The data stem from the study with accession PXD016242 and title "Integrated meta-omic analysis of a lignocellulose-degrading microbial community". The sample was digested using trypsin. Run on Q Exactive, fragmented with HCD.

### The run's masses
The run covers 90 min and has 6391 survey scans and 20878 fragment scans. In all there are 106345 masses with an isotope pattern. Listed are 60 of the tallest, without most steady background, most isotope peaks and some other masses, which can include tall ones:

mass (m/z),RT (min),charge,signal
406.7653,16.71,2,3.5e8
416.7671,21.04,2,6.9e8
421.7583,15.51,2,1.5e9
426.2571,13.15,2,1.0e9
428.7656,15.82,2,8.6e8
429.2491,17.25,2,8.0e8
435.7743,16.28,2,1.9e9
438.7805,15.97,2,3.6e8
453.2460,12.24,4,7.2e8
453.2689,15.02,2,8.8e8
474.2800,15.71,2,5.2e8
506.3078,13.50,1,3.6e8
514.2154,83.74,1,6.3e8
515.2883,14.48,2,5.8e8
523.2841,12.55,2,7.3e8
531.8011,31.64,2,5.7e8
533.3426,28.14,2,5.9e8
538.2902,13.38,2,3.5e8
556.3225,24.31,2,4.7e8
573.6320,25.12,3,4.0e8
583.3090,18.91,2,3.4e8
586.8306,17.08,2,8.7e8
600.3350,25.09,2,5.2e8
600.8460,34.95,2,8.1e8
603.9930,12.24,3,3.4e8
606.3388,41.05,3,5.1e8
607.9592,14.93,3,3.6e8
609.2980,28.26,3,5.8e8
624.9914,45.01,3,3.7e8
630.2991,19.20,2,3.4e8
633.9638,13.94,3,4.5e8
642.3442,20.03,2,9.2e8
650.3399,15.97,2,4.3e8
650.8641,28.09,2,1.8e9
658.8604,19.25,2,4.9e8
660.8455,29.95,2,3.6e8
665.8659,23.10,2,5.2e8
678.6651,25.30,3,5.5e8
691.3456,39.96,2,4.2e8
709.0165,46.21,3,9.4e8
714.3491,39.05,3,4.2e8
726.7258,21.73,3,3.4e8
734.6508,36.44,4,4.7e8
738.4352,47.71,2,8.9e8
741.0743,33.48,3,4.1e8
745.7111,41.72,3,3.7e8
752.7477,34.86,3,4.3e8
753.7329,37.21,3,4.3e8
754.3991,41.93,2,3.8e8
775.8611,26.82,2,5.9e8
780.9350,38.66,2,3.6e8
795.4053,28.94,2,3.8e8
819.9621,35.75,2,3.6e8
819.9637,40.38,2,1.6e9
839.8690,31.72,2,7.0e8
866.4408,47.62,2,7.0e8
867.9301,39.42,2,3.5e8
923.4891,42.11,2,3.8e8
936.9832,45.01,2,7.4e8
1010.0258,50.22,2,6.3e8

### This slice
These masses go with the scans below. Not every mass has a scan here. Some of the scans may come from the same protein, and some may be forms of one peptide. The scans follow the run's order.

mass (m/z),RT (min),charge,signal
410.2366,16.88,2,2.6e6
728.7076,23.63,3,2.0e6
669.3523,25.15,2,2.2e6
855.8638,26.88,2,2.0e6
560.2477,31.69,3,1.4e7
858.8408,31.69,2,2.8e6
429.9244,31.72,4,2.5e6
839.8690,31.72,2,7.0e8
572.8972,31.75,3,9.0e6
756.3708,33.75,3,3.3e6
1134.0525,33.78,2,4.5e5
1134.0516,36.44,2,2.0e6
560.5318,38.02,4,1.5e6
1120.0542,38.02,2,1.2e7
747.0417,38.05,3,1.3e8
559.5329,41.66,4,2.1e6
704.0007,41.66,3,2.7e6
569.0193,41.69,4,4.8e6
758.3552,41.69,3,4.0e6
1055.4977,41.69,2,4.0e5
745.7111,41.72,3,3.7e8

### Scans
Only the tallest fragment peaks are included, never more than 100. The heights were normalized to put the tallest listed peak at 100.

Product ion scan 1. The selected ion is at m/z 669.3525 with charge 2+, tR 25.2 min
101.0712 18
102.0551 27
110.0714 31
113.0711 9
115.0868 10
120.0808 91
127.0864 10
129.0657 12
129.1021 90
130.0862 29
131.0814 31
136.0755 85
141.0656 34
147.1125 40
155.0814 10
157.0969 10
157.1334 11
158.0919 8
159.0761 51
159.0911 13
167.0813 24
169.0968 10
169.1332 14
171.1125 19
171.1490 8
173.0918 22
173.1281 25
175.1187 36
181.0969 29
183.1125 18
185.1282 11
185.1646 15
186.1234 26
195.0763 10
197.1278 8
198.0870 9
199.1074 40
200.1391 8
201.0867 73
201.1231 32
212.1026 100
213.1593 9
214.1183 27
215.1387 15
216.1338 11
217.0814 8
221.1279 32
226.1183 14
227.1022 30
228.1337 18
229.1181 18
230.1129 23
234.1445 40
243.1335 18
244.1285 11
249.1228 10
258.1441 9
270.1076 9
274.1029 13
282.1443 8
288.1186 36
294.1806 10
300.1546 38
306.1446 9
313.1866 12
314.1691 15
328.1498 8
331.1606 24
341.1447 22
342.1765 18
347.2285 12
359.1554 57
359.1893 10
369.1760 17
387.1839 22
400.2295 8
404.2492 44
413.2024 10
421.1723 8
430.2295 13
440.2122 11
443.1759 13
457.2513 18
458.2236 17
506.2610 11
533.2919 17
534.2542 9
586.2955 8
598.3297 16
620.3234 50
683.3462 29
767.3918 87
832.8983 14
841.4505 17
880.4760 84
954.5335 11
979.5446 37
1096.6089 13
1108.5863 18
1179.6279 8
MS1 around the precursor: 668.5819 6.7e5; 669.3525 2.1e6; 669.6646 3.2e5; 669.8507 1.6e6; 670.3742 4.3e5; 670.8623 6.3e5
Call: ASAEVIFSEGLSK
Posterior probability: 99%
Protein: Extracellular solute-binding protein family 1 (Cthe_1020, A3DE73, Acetivibrio thermocellus)
Peak annotations: 147.11: y1, 234.14: y2, 347.23: y3, 404.25: y4, 533.29: y5, 620.32: y6, 767.39: y7, 880.48: y8, 979.54: y9, 1108.59: y10, 1179.63: y11, 159.08: b2, 230.11: b3, 359.16: b4, 458.22: b5, 129.10: y1-H2O, 130.09: y1-NH3, 216.13: y2-H2O, 141.07: b2-H2O, 212.10: b3-H2O, 341.14: b4-H2O, 440.21: b5-H2O, 131.08: a2, 331.16: a4, 430.23: a5, 258.14: internal-GLS, 270.11: internal-SAE-H2O, 274.10: internal-SEG, 282.14: internal-AEV-H2O, 288.12: internal-SAE, 300.15: internal-AEV, 387.18: internal-SAEV, 421.17: internal-FSEG, 102.06: imm E, 120.08: imm F

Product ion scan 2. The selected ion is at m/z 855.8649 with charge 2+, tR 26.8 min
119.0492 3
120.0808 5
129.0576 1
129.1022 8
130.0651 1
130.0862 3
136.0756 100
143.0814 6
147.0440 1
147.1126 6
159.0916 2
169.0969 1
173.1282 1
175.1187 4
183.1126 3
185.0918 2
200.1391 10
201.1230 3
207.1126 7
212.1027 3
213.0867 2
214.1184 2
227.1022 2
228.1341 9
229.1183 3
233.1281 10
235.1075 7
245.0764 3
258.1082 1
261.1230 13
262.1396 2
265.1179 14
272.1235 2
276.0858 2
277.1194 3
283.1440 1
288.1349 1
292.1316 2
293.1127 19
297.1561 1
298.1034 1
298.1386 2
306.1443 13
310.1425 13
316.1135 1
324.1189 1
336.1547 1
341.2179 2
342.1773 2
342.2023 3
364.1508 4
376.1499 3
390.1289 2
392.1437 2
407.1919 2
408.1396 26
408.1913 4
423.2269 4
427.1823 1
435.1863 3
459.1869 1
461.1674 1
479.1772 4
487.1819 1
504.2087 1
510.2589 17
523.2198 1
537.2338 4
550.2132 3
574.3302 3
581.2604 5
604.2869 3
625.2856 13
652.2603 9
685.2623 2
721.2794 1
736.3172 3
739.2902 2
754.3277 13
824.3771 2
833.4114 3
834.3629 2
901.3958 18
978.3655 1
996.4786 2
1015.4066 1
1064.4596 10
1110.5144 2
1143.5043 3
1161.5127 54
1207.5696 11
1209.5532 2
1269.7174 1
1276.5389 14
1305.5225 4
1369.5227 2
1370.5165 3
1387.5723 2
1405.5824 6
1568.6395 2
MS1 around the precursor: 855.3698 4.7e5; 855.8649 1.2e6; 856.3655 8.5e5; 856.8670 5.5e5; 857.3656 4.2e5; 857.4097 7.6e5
Call: AAYEDPYFEDSLM(diox)K
Posterior probability: 90%
Protein: Extracellular solute-binding protein family 1 (Cthe_1020, A3DE73, Acetivibrio thermocellus)
Peak annotations: 147.11: y1, 310.14: y2, 423.23: y3, 510.26: y4, 625.29: y5, 754.33: y6, 901.40: y7, 1064.46: y8, 1161.51: y9, 581.26: y9++, 1276.54: y10, 1405.58: y11, 1568.64: y12, 143.08: b2, 306.14: b3, 435.19: b4, 550.21: b5, 129.10: y1-H2O, 130.09: y1-NH3, 292.13: y2-H2O, 293.11: y2-NH3, 736.32: y6-H2O, 1143.50: y9-H2O, 1387.57: y11-H2O, 288.13: b3-H2O, 407.19: a4, 173.13: internal-SL-CO, 183.11: internal-SL-H2O, 185.09: internal-DP-CO, 201.12: internal-SL, 207.11: internal-AY-CO, 213.09: internal-DP, 233.13: internal-PY-CO, 235.11: internal-AY, 245.08: internal-ED, 261.12: internal-PY, 277.12: internal-FE, 364.15: internal-AYE, 376.15: internal-DPY, 390.13: internal-YED-H2O, 392.14: internal-FED, 408.14: internal-YED, 408.19: internal-PYF, 479.18: internal-AYED, 523.22: internal-DPYF, 537.23: internal-PYFE, 652.26: internal-PYFED, 739.29: internal-PYFEDS, 120.08: imm F, 136.08: imm Y

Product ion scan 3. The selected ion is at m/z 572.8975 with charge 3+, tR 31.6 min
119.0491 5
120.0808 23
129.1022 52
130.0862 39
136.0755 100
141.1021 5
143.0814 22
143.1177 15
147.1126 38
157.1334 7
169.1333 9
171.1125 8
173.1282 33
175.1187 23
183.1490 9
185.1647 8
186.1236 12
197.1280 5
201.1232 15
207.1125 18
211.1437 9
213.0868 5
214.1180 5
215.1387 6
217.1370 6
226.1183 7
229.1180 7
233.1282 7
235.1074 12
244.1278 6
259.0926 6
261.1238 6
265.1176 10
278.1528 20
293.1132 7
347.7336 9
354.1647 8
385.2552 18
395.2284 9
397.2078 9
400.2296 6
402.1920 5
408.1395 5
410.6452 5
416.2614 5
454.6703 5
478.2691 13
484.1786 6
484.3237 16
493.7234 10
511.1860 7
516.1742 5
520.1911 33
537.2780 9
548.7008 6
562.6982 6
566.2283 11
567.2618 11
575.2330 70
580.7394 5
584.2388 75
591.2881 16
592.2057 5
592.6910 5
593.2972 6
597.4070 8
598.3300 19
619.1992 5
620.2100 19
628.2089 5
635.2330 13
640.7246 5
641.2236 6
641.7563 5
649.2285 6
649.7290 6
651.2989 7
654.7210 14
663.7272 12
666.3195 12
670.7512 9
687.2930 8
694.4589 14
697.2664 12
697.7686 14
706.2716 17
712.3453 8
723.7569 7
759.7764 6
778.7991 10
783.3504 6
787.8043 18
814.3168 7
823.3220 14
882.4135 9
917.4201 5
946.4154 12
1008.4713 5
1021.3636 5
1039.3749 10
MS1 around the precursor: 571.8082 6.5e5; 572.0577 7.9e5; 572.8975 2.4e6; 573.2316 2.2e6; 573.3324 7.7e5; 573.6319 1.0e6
Compared with scan 2, this peptide measures about 5.96 Da heavier. Recurring here: that scan's b2 and y1. Shifted by that mass, divided by the ion's charge: that scan's y9++ to 584.24.
Call: AAYEDPYFEDSLMK + a calcium ion in place of two protons (+37.947 Da) (site open)
Posterior probability: 90%
Protein: Extracellular solute-binding protein family 1 (Cthe_1020, A3DE73, Acetivibrio thermocellus)
Peak annotations: 147.11: y1, 278.15: y2, 478.27: y4, 593.30: y5, 584.24: y9++, 641.76: y10++, 706.27: y11++, 787.80: y12++, 823.32: y13++, 143.08: b2, 129.10: y1-H2O, 130.09: y1-NH3, 261.12: y2-NH3, 575.23: y9-H2O++, 697.27: y11-H2O++, 778.80: y12-H2O++, 814.32: y13-H2O++, 408.14: internal-YED, 120.08: imm F, 136.08: imm Y, 697.77: y11-H2O++ 13C

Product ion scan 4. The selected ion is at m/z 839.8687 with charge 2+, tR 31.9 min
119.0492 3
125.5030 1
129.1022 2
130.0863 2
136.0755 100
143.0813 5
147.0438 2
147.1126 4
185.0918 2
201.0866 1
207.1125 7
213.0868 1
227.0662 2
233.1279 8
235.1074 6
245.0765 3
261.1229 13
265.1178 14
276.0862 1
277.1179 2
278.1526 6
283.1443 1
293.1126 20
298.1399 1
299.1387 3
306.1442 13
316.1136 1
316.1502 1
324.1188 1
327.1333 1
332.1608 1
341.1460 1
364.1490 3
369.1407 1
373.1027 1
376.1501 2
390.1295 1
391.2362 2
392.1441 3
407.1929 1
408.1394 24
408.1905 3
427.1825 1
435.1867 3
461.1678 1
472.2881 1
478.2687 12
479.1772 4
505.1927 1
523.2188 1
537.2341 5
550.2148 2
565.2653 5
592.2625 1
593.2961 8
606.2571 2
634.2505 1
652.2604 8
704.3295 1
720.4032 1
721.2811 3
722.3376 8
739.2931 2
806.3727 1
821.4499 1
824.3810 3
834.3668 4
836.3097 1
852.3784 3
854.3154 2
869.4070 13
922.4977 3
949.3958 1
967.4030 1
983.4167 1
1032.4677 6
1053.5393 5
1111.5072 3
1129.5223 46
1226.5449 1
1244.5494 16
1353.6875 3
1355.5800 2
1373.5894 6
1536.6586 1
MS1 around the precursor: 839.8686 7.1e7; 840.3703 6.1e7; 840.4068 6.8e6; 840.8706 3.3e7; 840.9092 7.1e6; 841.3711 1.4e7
Compared with scan 2, this peptide measures about 31.99 Da lighter. The peaks in common include scan 2's b2, b3, b4, b5 and y1. Shifted by that mass: that scan's y2 to 278.15, y3 to 391.24, y4 to 478.27, y5 to 593.30, y6 to 722.34.
Call: AAYEDPYFEDSLMK
Posterior probability: 99%
Protein: Extracellular solute-binding protein family 1 (Cthe_1020, A3DE73, Acetivibrio thermocellus)
Peak annotations: 147.11: y1, 278.15: y2, 391.24: y3, 478.27: y4, 593.30: y5, 722.34: y6, 869.41: y7, 1032.47: y8, 1129.52: y9, 565.27: y9++, 1244.55: y10, 1373.59: y11, 1536.66: y12, 143.08: b2, 306.14: b3, 435.19: b4, 550.21: b5, 129.10: y1-H2O, 130.09: y1-NH3, 261.12: y2-NH3, 704.33: y6-H2O, 852.38: y7-NH3, 1111.51: y9-H2O, 1226.54: y10-H2O, 1355.58: y11-H2O, 407.19: a4, 185.09: internal-DP-CO, 207.11: internal-AY-CO, 213.09: internal-DP, 227.07: internal-ED-H2O, 235.11: internal-AY, 245.08: internal-ED, 265.12: internal-YE-CO, 277.12: internal-FE, 293.11: internal-YE, 298.14: internal-DSL-H2O, 316.15: internal-DSL, 332.16: internal-SLM, 364.15: internal-AYE, 376.15: internal-DPY, 390.13: internal-YED-H2O, 392.14: internal-FED, 408.14: internal-YED, 408.19: internal-PYF, 479.18: internal-AYED, 505.19: internal-YEDP, 523.22: internal-DPYF, 537.23: internal-PYFE, 652.26: internal-PYFED, 739.29: internal-PYFEDS, 136.08: imm Y

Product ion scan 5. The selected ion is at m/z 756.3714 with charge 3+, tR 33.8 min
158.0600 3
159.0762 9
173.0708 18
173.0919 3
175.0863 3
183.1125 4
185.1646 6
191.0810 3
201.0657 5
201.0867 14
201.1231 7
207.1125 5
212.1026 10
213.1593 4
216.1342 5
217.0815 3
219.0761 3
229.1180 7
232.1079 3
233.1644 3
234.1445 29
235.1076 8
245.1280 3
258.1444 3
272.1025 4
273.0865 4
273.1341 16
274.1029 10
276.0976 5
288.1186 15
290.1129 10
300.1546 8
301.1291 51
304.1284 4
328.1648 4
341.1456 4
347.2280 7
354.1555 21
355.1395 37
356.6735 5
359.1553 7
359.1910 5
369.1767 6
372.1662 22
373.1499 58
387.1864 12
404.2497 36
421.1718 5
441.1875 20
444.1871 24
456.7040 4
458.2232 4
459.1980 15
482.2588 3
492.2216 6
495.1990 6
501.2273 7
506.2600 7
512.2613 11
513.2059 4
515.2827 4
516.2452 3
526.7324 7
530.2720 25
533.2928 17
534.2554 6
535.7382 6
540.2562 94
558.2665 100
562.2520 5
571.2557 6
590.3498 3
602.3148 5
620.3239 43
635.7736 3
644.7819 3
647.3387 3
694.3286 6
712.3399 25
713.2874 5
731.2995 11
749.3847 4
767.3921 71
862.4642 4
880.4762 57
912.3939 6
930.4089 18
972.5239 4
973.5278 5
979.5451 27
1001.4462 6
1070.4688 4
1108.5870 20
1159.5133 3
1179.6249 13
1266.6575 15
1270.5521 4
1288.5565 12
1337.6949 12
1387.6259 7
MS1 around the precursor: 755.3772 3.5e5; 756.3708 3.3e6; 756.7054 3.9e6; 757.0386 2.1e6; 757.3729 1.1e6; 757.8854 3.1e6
Compared with scan 1, the neutral mass is about 929.40 Da heavier. The peaks in common include scan 1's y4, y5, y6, y7, y8, y9, y10 and y11. Shifted by that mass: scan 1's b3 to 1159.51 (b11 here), b4 to 1288.56 (b12 here), b5 to 1387.63 (b13 here).
Call: HYASVPGW(diox)ASAEVIFSEGLSK
Posterior probability: 90%
Protein: Extracellular solute-binding protein family 1 (Cthe_1020, A3DE73, Acetivibrio thermocellus)
Peak annotations: 234.14: y2, 347.23: y3, 404.25: y4, 533.29: y5, 620.32: y6, 767.39: y7, 880.48: y8, 979.55: y9, 1108.59: y10, 1179.62: y11, 1266.66: y12, 1337.69: y13, 301.13: b2, 372.17: b3, 459.20: b4, 558.27: b5, 328.16: b6++, 712.34: b7, 356.67: b7++, 930.41: b8, 1001.45: b9, 501.23: b9++, 1159.51: b11, 1288.56: b12, 644.78: b12++, 1387.63: b13, 216.13: y2-H2O, 515.28: y5-H2O, 258.14: y5-H2O++, 602.31: y6-H2O, 749.38: y7-H2O, 862.46: y8-H2O, 354.16: b3-H2O, 441.19: b4-H2O, 540.26: b5-H2O, 912.39: b8-H2O, 456.70: b8-H2O++, 492.22: b9-H2O++, 1070.47: b10-H2O, 535.74: b10-H2O++, 571.26: b11-H2O++, 1270.55: b12-H2O, 635.77: b12-H2O++, 273.13: a2, 530.27: a5, 159.08: internal-AS, 173.09: internal-AE-CO, 183.11: internal-LS-H2O, 185.16: internal-VI-CO, 201.09: internal-AE, 201.12: internal-LS, 207.11: internal-YA-CO, 213.16: internal-VI, 217.08: internal-SE, 229.12: internal-EV, 235.11: internal-YA, 274.10: internal-SEG, 276.10: internal-GW(diox), 288.12: internal-SAE, 290.11: internal-W(diox)A, 300.15: internal-AEV, 359.16: internal-ASAE, 373.15: internal-PGW(diox), 387.19: internal-SAEV, 421.17: internal-FSEG, 444.19: internal-PGW(diox)A

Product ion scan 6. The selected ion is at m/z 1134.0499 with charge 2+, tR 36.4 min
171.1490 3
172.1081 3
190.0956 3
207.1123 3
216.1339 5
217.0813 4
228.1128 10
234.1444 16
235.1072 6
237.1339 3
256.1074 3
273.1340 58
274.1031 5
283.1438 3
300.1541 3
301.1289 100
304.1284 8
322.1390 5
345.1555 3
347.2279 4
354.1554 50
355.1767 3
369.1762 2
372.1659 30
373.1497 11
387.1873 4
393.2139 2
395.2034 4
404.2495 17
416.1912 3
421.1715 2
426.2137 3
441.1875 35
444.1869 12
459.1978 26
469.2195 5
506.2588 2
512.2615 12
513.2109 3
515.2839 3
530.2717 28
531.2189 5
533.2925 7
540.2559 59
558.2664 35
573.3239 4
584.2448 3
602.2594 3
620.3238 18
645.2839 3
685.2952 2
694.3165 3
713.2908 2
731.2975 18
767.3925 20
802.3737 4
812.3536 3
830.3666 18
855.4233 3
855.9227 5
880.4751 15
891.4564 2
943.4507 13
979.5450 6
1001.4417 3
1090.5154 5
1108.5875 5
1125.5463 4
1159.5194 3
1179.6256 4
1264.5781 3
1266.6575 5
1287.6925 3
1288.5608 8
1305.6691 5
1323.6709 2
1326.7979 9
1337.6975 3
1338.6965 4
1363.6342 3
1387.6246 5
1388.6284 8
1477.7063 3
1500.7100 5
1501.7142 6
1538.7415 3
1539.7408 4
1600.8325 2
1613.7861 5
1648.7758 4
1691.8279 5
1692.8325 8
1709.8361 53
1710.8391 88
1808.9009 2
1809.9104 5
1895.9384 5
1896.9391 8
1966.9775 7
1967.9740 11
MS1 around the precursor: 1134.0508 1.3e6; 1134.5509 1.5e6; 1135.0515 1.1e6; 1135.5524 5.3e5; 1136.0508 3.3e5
Same neutral mass as scan 5, in a different charge state, but 3 min later. Shared peaks include that scan's y6, y7, y8, y9, y10, y11, y12 and y13.
Call: HYASVPGW(diox)ASAEVIFSEGLSK
Posterior probability: 85%
Runners-up: something else, 15%
Protein: Extracellular solute-binding protein family 1 (Cthe_1020, A3DE73, Acetivibrio thermocellus)
Peak annotations: 234.14: y2, 347.23: y3, 404.25: y4, 533.29: y5, 620.32: y6, 767.39: y7, 880.48: y8, 979.55: y9, 1108.59: y10, 1179.63: y11, 1266.66: y12, 1337.70: y13, 1709.84: y16, 855.42: y16++, 1808.90: y17, 1895.94: y18, 1966.98: y19, 301.13: b2, 372.17: b3, 459.20: b4, 558.27: b5, 1001.44: b9, 1159.52: b11, 1288.56: b12, 1387.62: b13, 694.32: b13++, 1500.71: b14, 216.13: y2-H2O, 515.28: y5-H2O, 1538.74: y14-NH3, 1691.83: y16-H2O, 354.16: b3-H2O, 441.19: b4-H2O, 540.26: b5-H2O, 273.13: a2, 530.27: a5, 1125.55: prec-NH3++, 207.11: internal-YA-CO, 217.08: internal-SE, 235.11: internal-YA, 274.10: internal-SEG, 300.15: internal-AEV, 304.13: internal-YAS-H2O, 322.14: internal-YAS, 373.15: internal-PGW(diox), 387.19: internal-SAEV, 421.17: internal-FSEG, 444.19: internal-PGW(diox)A, 531.22: internal-PGW(diox)AS, 602.26: internal-PGW(diox)ASA, 855.92: y16++ 13C, 1338.70: y13 13C, 1388.63: b13 13C, 1501.71: b14 13C, 1539.74: y14-NH3 13C, 1692.83: y16-H2O 13C, 1710.84: y16 13C, 1809.91: y17 13C, 1896.94: y18 13C, 1967.97: y19 13C

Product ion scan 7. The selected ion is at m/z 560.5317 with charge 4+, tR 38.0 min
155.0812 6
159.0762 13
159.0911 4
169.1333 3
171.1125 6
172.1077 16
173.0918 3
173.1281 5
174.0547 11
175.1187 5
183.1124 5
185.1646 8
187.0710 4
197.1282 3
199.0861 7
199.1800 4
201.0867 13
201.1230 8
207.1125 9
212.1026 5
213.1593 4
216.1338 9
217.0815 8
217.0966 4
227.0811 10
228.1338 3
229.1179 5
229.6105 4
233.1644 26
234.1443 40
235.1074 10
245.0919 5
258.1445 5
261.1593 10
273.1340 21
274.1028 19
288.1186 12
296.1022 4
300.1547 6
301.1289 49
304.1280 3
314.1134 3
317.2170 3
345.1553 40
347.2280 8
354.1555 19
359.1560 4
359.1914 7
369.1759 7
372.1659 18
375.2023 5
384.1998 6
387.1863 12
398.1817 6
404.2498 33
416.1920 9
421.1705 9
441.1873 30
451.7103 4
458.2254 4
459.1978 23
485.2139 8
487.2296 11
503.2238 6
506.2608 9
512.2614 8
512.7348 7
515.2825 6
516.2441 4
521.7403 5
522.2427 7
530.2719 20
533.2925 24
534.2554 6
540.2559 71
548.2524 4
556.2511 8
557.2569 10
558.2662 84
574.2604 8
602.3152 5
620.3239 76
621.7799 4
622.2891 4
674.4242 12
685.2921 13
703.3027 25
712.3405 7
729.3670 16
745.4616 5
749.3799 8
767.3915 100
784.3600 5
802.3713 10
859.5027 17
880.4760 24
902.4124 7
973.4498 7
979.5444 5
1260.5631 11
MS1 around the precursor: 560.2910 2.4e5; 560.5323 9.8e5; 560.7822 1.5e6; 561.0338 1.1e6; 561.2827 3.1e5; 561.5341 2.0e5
Compared with scan 6, the neutral mass is about 27.99 Da lighter. The peaks in common include scan 6's y2, y3, y4, y5, y6, y7, y8 and y9. Moved by the same mass: that scan's b9 to 973.45, b12 to 1260.56.
Call: HYASVPGW(kyn)ASAEVIFSEGLSK
Posterior probability: 90%
Protein: Extracellular solute-binding protein family 1 (Cthe_1020, A3DE73, Acetivibrio thermocellus)
Peak annotations: 234.14: y2, 347.23: y3, 404.25: y4, 533.29: y5, 620.32: y6, 767.39: y7, 384.20: y7++, 880.48: y8, 979.54: y9, 301.13: b2, 372.17: b3, 459.20: b4, 558.27: b5, 712.34: b7, 902.41: b8, 451.71: b8++, 973.45: b9, 487.23: b9++, 1260.56: b12, 216.13: y2-H2O, 515.28: y5-H2O, 258.14: y5-H2O++, 602.32: y6-H2O, 749.38: y7-H2O, 354.16: b3-H2O, 441.19: b4-H2O, 540.26: b5-H2O, 521.74: b10-H2O++, 557.26: b11-H2O++, 621.78: b12-H2O++, 273.13: a2, 530.27: a5, 155.08: internal-PG, 159.08: internal-AS, 169.13: internal-VP-CO, 171.11: internal-GL, 173.09: internal-AE-CO, 173.13: internal-LS-CO, 183.11: internal-LS-H2O, 185.16: internal-VI-CO, 187.07: internal-EG, 197.13: internal-VP, 201.09: internal-AE, 201.12: internal-LS, 207.11: internal-YA-CO, 213.16: internal-VI, 217.08: internal-SE, 229.12: internal-EV, 233.16: internal-IF-CO, 235.11: internal-YA, 261.16: internal-IF, 274.10: internal-SEG, 288.12: internal-SAE, 300.15: internal-AEV, 345.16: internal-PGW(kyn), 359.16: internal-ASAE, 387.19: internal-SAEV, 416.19: internal-PGW(kyn)A, 421.17: internal-FSEG, 503.22: internal-PGW(kyn)AS, 574.26: internal-PGW(kyn)ASA, 159.09: imm W

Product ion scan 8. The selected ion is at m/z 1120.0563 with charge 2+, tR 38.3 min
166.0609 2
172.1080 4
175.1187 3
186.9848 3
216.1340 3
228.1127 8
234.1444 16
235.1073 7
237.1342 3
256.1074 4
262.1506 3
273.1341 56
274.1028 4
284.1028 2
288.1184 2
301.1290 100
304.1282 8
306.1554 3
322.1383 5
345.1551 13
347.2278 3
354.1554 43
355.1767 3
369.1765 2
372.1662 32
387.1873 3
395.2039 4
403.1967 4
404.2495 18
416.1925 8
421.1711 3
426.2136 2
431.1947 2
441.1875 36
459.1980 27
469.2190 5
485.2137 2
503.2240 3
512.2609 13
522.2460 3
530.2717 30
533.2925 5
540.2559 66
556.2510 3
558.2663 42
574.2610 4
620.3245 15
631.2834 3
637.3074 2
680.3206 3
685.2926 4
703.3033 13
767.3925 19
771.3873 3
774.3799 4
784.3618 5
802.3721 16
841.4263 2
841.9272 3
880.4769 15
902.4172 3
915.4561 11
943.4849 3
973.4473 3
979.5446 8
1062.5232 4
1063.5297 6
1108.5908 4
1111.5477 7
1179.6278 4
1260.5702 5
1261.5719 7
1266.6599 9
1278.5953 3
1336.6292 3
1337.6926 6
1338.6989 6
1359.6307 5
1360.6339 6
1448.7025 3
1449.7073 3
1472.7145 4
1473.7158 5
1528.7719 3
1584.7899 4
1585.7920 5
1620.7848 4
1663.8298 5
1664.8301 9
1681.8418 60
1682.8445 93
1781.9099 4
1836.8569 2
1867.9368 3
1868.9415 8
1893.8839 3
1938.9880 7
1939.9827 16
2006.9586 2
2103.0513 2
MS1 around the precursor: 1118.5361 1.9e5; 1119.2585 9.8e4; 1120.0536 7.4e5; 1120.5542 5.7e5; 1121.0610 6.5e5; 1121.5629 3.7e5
The same neutral mass as scan 7, in a different charge state and at about the same time. Recurring here: that scan's y2, y3, y4, y5, y6, y7, y8 and y9.
Call: HYASVPGW(kyn)ASAEVIFSEGLSK
Posterior probability: 90%
Protein: Extracellular solute-binding protein family 1 (Cthe_1020, A3DE73, Acetivibrio thermocellus)
Peak annotations: 234.14: y2, 347.23: y3, 404.25: y4, 533.29: y5, 620.32: y6, 767.39: y7, 880.48: y8, 979.54: y9, 1108.59: y10, 1179.63: y11, 1266.66: y12, 1337.69: y13, 1584.79: y15, 1681.84: y16, 841.43: y16++, 1867.94: y18, 1938.99: y19, 301.13: b2, 372.17: b3, 459.20: b4, 558.27: b5, 902.42: b8, 973.45: b9, 1260.57: b12, 1359.63: b13, 680.32: b13++, 1472.71: b14, 216.13: y2-H2O, 1663.83: y16-H2O, 354.16: b3-H2O, 441.19: b4-H2O, 540.26: b5-H2O, 637.31: b6-H2O, 273.13: a2, 530.27: a5, 1111.55: prec-NH3++, 235.11: internal-YA, 274.10: internal-SEG, 288.12: internal-SAE, 304.13: internal-YAS-H2O, 322.14: internal-YAS, 345.16: internal-PGW(kyn), 387.19: internal-SAEV, 416.19: internal-PGW(kyn)A, 421.17: internal-FSEG, 503.22: internal-PGW(kyn)AS, 574.26: internal-PGW(kyn)ASA, 841.93: y16++ 13C, 1261.57: b12 13C, 1338.70: y13 13C, 1360.63: b13 13C, 1473.72: b14 13C, 1585.79: y15 13C, 1664.83: y16-H2O 13C, 1682.84: y16 13C, 1939.98: y19 13C

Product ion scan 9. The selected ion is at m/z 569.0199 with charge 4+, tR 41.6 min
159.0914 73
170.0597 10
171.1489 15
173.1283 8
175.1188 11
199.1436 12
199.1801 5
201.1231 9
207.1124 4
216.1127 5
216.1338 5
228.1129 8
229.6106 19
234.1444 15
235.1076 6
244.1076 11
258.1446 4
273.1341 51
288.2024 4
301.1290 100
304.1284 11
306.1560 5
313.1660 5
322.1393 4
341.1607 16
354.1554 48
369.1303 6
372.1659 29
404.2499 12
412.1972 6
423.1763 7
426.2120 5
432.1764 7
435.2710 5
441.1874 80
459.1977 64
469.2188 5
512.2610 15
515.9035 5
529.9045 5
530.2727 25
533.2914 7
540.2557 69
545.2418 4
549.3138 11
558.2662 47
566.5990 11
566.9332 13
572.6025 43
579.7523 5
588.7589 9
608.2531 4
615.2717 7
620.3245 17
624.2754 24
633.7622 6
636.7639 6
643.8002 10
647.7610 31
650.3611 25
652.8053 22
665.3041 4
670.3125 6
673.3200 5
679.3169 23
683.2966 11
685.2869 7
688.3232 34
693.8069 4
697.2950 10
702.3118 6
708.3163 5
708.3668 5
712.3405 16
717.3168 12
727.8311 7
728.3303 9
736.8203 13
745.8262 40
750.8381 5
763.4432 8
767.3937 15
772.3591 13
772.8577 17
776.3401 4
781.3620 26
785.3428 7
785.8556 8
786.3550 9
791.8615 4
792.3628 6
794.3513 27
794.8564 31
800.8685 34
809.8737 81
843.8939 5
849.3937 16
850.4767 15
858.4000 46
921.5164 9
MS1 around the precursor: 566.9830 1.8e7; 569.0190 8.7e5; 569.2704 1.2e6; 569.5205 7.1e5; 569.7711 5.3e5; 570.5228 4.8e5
Against scan 5, this peptide measures about 5.96 Da heavier. Shared peaks include scan 5's b4, b5, b7, y2, y4, y5, y6 and y7. Shifted by that mass, divided by the ion's charge: that scan's b12++ to 647.76.
Call: HYASVPGWASAEVIFSEGLSK with a calcium ion in place of two protons (+37.947 Da) (unlocalised)
Posterior probability: 90%
Protein: Extracellular solute-binding protein family 1 (Cthe_1020, A3DE73, Acetivibrio thermocellus)
Peak annotations: 234.14: y2, 404.25: y4, 533.29: y5, 620.32: y6, 767.39: y7, 652.81: y12++, 688.32: y13++, 781.36: y14++, 809.87: y15++, 858.40: y16++, 301.13: b2, 372.17: b3, 459.20: b4, 558.27: b5, 712.34: b7, 647.76: b12++, 697.30: b13++, 216.13: y2-H2O, 258.14: y5-H2O++, 643.80: y12-H2O++, 679.32: y13-H2O++, 772.36: y14-H2O++, 800.87: y15-H2O++, 849.39: y16-H2O++, 354.16: b3-H2O, 441.19: b4-H2O, 540.26: b5-H2O, 273.13: a2, 530.27: a5, 173.13: internal-LS-CO, 201.12: internal-LS, 207.11: internal-YA-CO, 216.11: internal-GW-CO, 235.11: internal-YA, 244.11: internal-GW, 304.13: internal-YAS-H2O, 322.14: internal-YAS, 341.16: internal-PGW, 412.20: internal-PGWA, 159.09: imm W, 772.86: y14-H2O++ 13C

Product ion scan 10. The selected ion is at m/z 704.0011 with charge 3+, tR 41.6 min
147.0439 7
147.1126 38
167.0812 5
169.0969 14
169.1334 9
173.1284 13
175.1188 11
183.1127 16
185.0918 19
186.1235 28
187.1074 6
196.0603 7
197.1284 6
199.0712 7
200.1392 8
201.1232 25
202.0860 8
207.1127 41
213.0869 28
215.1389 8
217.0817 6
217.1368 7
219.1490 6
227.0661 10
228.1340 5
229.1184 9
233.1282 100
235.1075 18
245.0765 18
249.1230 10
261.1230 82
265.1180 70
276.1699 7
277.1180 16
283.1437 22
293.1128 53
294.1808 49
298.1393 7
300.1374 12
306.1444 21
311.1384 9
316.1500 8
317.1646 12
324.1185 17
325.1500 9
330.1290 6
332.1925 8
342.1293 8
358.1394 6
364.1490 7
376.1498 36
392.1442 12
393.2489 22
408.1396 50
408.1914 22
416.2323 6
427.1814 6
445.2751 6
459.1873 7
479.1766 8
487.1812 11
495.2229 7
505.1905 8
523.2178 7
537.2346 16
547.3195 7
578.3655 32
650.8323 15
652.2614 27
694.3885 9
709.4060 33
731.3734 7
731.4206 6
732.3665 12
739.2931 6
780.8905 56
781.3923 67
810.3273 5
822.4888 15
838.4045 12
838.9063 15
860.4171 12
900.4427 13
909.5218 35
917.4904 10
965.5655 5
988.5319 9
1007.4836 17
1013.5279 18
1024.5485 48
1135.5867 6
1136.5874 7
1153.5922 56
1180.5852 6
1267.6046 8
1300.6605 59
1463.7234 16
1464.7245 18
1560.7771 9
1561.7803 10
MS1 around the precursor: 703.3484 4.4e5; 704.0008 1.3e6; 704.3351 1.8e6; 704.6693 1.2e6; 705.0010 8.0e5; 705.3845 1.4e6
Relative to scan 4, this peptide measures about 431.26 Da heavier. Recurring here: scan 4's b3 and y1. Moved by the same mass: scan 4's y2 to 709.41 (y5 here), y3 to 822.49 (y6 here), y4 to 909.52 (y7 here), y5 to 1024.55 (y8 here), y6 to 1153.59 (y9 here).
Call: AAYEDPYFEDSLMK(cam)VFK
Posterior probability: 90%
Protein: Extracellular solute-binding protein family 1 (Cthe_1020, A3DE73, Acetivibrio thermocellus)
Peak annotations: 147.11: y1, 294.18: y2, 393.25: y3, 197.13: y3++, 578.37: y4, 709.41: y5, 822.49: y6, 909.52: y7, 1024.55: y8, 1153.59: y9, 1300.66: y10, 650.83: y10++, 1463.72: y11, 732.37: y11++, 1560.78: y12, 780.89: y12++, 838.40: y13++, 306.14: b3, 810.33: b7, 276.17: y2-H2O, 1135.59: y9-H2O, 298.14: internal-DSL-H2O, 316.15: internal-DSL, 324.12: internal-EDP-H2O, 342.13: internal-EDP, 364.15: internal-AYE, 376.15: internal-DPY, 392.14: internal-FED, 408.14: internal-YED, 408.19: internal-PYF, 416.23: internal-MK(cam)V, 479.18: internal-AYED, 505.19: internal-YEDP, 523.22: internal-DPYF, 537.23: internal-PYFE, 652.26: internal-PYFED, 739.29: internal-PYFEDS, 781.39: y12++ 13C, 838.91: y13++ 13C, 1136.59: y9-H2O 13C, 1464.72: y11 13C, 1561.78: y12 13C

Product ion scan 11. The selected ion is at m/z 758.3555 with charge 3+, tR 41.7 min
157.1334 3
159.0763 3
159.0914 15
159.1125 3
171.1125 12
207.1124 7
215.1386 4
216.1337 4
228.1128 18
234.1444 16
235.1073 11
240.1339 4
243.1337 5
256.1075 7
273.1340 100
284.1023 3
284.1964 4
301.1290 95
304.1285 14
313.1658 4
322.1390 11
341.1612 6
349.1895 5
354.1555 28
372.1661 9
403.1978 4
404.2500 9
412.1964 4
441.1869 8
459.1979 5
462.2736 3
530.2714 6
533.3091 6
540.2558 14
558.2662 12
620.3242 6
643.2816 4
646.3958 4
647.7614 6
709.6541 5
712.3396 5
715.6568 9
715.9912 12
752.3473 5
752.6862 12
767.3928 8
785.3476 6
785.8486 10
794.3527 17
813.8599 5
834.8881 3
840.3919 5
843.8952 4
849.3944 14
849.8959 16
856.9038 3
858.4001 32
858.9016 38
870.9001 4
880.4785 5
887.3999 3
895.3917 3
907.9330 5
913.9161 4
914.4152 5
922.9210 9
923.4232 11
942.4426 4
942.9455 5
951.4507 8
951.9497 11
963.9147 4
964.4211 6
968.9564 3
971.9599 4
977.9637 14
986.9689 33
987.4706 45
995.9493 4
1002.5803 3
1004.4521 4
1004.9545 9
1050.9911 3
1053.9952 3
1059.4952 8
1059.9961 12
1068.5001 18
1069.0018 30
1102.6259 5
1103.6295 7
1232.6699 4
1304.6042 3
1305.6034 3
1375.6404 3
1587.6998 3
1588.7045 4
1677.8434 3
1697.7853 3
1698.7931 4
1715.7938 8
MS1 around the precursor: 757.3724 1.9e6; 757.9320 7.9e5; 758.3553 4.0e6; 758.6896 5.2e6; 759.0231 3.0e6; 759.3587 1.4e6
Same neutral mass as scan 9, in a different charge state and at about the same time. Shared peaks include scan 9's b5, b7, b12++, y2, y4, y6, y7 and y16++.
Call: HYASVPGWASAEVIFSEGLSK, carrying a calcium ion in place of two protons (+37.947 Da) at an undetermined site
Posterior probability: 90%
Protein: Extracellular solute-binding protein family 1 (Cthe_1020, A3DE73, Acetivibrio thermocellus)
Peak annotations: 234.14: y2, 404.25: y4, 620.32: y6, 767.39: y7, 880.48: y8, 1304.60: y12, 1375.64: y13, 1715.79: y16, 858.40: y16++, 907.93: y17++, 951.45: y18++, 986.97: y19++, 1068.50: y20++, 301.13: b2, 372.17: b3, 459.20: b4, 558.27: b5, 712.34: b7, 647.76: b12++, 963.91: b18++, 216.13: y2-H2O, 1697.79: y16-H2O, 849.39: y16-H2O++, 942.44: y18-H2O++, 942.95: y18-NH3++, 977.96: y19-H2O++, 1059.50: y20-H2O++, 1060.00: y20-NH3++, 354.16: b3-H2O, 441.19: b4-H2O, 540.26: b5-H2O, 273.13: a2, 530.27: a5, 752.35: prec-H2O+++, 752.69: prec-NH3+++, 159.08: internal-AS, 171.11: internal-GL, 207.11: internal-YA-CO, 235.11: internal-YA, 304.13: internal-YAS-H2O, 322.14: internal-YAS, 341.16: internal-PGW, 412.20: internal-PGWA, 159.09: imm W, 849.90: y16-H2O++ 13C, 858.90: y16++ 13C, 951.95: y18++ 13C, 964.42: b18++ 13C, 987.47: y19++ 13C, 1069.00: y20++ 13C, 1305.60: y12 13C, 1698.79: y16-H2O 13C

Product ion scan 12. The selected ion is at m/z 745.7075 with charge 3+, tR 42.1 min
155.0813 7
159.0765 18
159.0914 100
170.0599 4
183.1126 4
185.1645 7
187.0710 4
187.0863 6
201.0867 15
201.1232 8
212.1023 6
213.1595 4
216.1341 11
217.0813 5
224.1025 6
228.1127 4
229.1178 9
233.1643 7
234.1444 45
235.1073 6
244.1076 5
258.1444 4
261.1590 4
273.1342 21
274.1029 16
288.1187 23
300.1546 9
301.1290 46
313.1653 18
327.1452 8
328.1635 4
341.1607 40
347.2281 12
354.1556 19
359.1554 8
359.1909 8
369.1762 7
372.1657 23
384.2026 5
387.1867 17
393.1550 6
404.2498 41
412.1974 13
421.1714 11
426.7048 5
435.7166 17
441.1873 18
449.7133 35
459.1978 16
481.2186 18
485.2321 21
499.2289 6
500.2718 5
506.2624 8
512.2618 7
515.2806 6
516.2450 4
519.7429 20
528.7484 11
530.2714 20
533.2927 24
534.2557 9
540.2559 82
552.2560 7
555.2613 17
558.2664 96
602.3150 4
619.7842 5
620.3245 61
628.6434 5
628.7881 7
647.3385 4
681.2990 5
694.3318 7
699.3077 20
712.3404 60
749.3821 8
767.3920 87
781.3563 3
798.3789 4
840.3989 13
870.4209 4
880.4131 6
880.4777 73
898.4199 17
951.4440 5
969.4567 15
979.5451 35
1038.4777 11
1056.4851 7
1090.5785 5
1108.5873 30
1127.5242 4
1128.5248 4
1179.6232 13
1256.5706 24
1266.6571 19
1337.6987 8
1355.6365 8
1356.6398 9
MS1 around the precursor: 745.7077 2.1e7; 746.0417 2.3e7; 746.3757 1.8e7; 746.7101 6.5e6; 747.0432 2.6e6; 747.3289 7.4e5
Relative to scan 7, the neutral mass is about 4.00 Da lighter. Recurring here: that scan's y3, y4, y5, y6, y7, y7++, y8 and y9. Shifted by that mass, divided by the ion's charge: scan 7's b8 to 898.42, b8++ to 449.71, b9 to 969.46, b9++ to 485.23, b12 to 1256.57.
Call: HYASVPGWASAEVIFSEGLSK
Posterior probability: 99%
Protein: Extracellular solute-binding protein family 1 (Cthe_1020, A3DE73, Acetivibrio thermocellus)
Peak annotations: 234.14: y2, 347.23: y3, 404.25: y4, 533.29: y5, 620.32: y6, 767.39: y7, 384.20: y7++, 880.48: y8, 979.55: y9, 1108.59: y10, 1179.62: y11, 1266.66: y12, 1337.70: y13, 301.13: b2, 372.17: b3, 459.20: b4, 558.27: b5, 328.16: b6++, 712.34: b7, 898.42: b8, 449.71: b8++, 969.46: b9, 485.23: b9++, 1056.49: b10, 528.75: b10++, 1127.52: b11, 1256.57: b12, 628.79: b12++, 1355.64: b13, 216.13: y2-H2O, 515.28: y5-H2O, 258.14: y5-H2O++, 602.32: y6-H2O, 749.38: y7-H2O, 1090.58: y10-H2O, 354.16: b3-H2O, 441.19: b4-H2O, 540.26: b5-H2O, 694.33: b7-H2O, 880.41: b8-H2O, 951.44: b9-H2O, 1038.48: b10-H2O, 519.74: b10-H2O++, 555.26: b11-H2O++, 619.78: b12-H2O++, 273.13: a2, 530.27: a5, 870.42: a8, 155.08: internal-PG, 159.08: internal-AS, 183.11: internal-LS-H2O, 185.16: internal-VI-CO, 187.07: internal-EG, 201.09: internal-AE, 201.12: internal-LS, 213.16: internal-VI, 217.08: internal-SE, 229.12: internal-EV, 233.16: internal-IF-CO, 235.11: internal-YA, 244.11: internal-GW, 261.16: internal-IF, 274.10: internal-SEG, 288.12: internal-SAE, 300.15: internal-AEV, 341.16: internal-PGW, 359.16: internal-ASAE, 387.19: internal-SAEV, 412.20: internal-PGWA, 421.17: internal-FSEG, 499.23: internal-PGWAS, 159.09: imm W, 1128.52: b11 13C, 1356.64: b13 13C

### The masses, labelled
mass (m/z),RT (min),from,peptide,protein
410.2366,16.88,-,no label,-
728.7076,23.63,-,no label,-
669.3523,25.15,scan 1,ASAEVIFSEGLSK,Extracellular solute-binding protein family 1 (A3DE73)
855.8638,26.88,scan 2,AAYEDPYFEDSLM(diox)K,Extracellular solute-binding protein family 1 (A3DE73)
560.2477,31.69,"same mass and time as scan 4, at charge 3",AAYEDPYFEDSLMK,Extracellular solute-binding protein family 1 (A3DE73)
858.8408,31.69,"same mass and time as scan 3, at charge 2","AAYEDPYFEDSLMK and a calcium ion in place of two protons (+37.947 Da), position not fixed by the fragments",Extracellular solute-binding protein family 1 (A3DE73)
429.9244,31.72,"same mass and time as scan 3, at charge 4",AAYEDPYFEDSLMK + a calcium ion in place of two protons (+37.947 Da) (site open),Extracellular solute-binding protein family 1 (A3DE73)
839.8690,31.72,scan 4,AAYEDPYFEDSLMK,Extracellular solute-binding protein family 1 (A3DE73)
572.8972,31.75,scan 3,AAYEDPYFEDSLMK with a calcium ion in place of two protons (+37.947 Da); the site is not settled,Extracellular solute-binding protein family 1 (A3DE73)
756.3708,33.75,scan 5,HYASVPGW(diox)ASAEVIFSEGLSK,Extracellular solute-binding protein family 1 (A3DE73)
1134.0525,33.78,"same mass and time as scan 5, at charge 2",HYASVPGW(diox)ASAEVIFSEGLSK,Extracellular solute-binding protein family 1 (A3DE73)
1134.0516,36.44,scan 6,HYASVPGW(diox)ASAEVIFSEGLSK,Extracellular solute-binding protein family 1 (A3DE73)
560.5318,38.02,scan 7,HYASVPGW(kyn)ASAEVIFSEGLSK,Extracellular solute-binding protein family 1 (A3DE73)
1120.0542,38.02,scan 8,HYASVPGW(kyn)ASAEVIFSEGLSK,Extracellular solute-binding protein family 1 (A3DE73)
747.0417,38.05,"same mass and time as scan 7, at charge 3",HYASVPGW(kyn)ASAEVIFSEGLSK,Extracellular solute-binding protein family 1 (A3DE73)
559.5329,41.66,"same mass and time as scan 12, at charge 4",HYASVPGWASAEVIFSEGLSK,Extracellular solute-binding protein family 1 (A3DE73)
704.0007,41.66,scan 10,AAYEDPYFEDSLMK(cam)VFK,Extracellular solute-binding protein family 1 (A3DE73)
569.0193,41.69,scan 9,HYASVPGWASAEVIFSEGLSK with a calcium ion in place of two protons (+37.947 Da) (unlocalised),Extracellular solute-binding protein family 1 (A3DE73)
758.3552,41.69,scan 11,"HYASVPGWASAEVIFSEGLSK and a calcium ion in place of two protons (+37.947 Da), position not fixed by the fragments",Extracellular solute-binding protein family 1 (A3DE73)
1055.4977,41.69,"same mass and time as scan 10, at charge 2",AAYEDPYFEDSLMK(cam)VFK,Extracellular solute-binding protein family 1 (A3DE73)
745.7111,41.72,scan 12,HYASVPGWASAEVIFSEGLSK,Extracellular solute-binding protein family 1 (A3DE73)

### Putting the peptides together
- Scans 1, 2, 3, 4, 5, 6, 7, 8, 9, 10, 11 and 12: 4 peptides of Extracellular solute-binding protein family 1 (Cthe_1020, A3DE73, Acetivibrio thermocellus). These scans cover residues 377-393 and 402-422 of its 459 residues.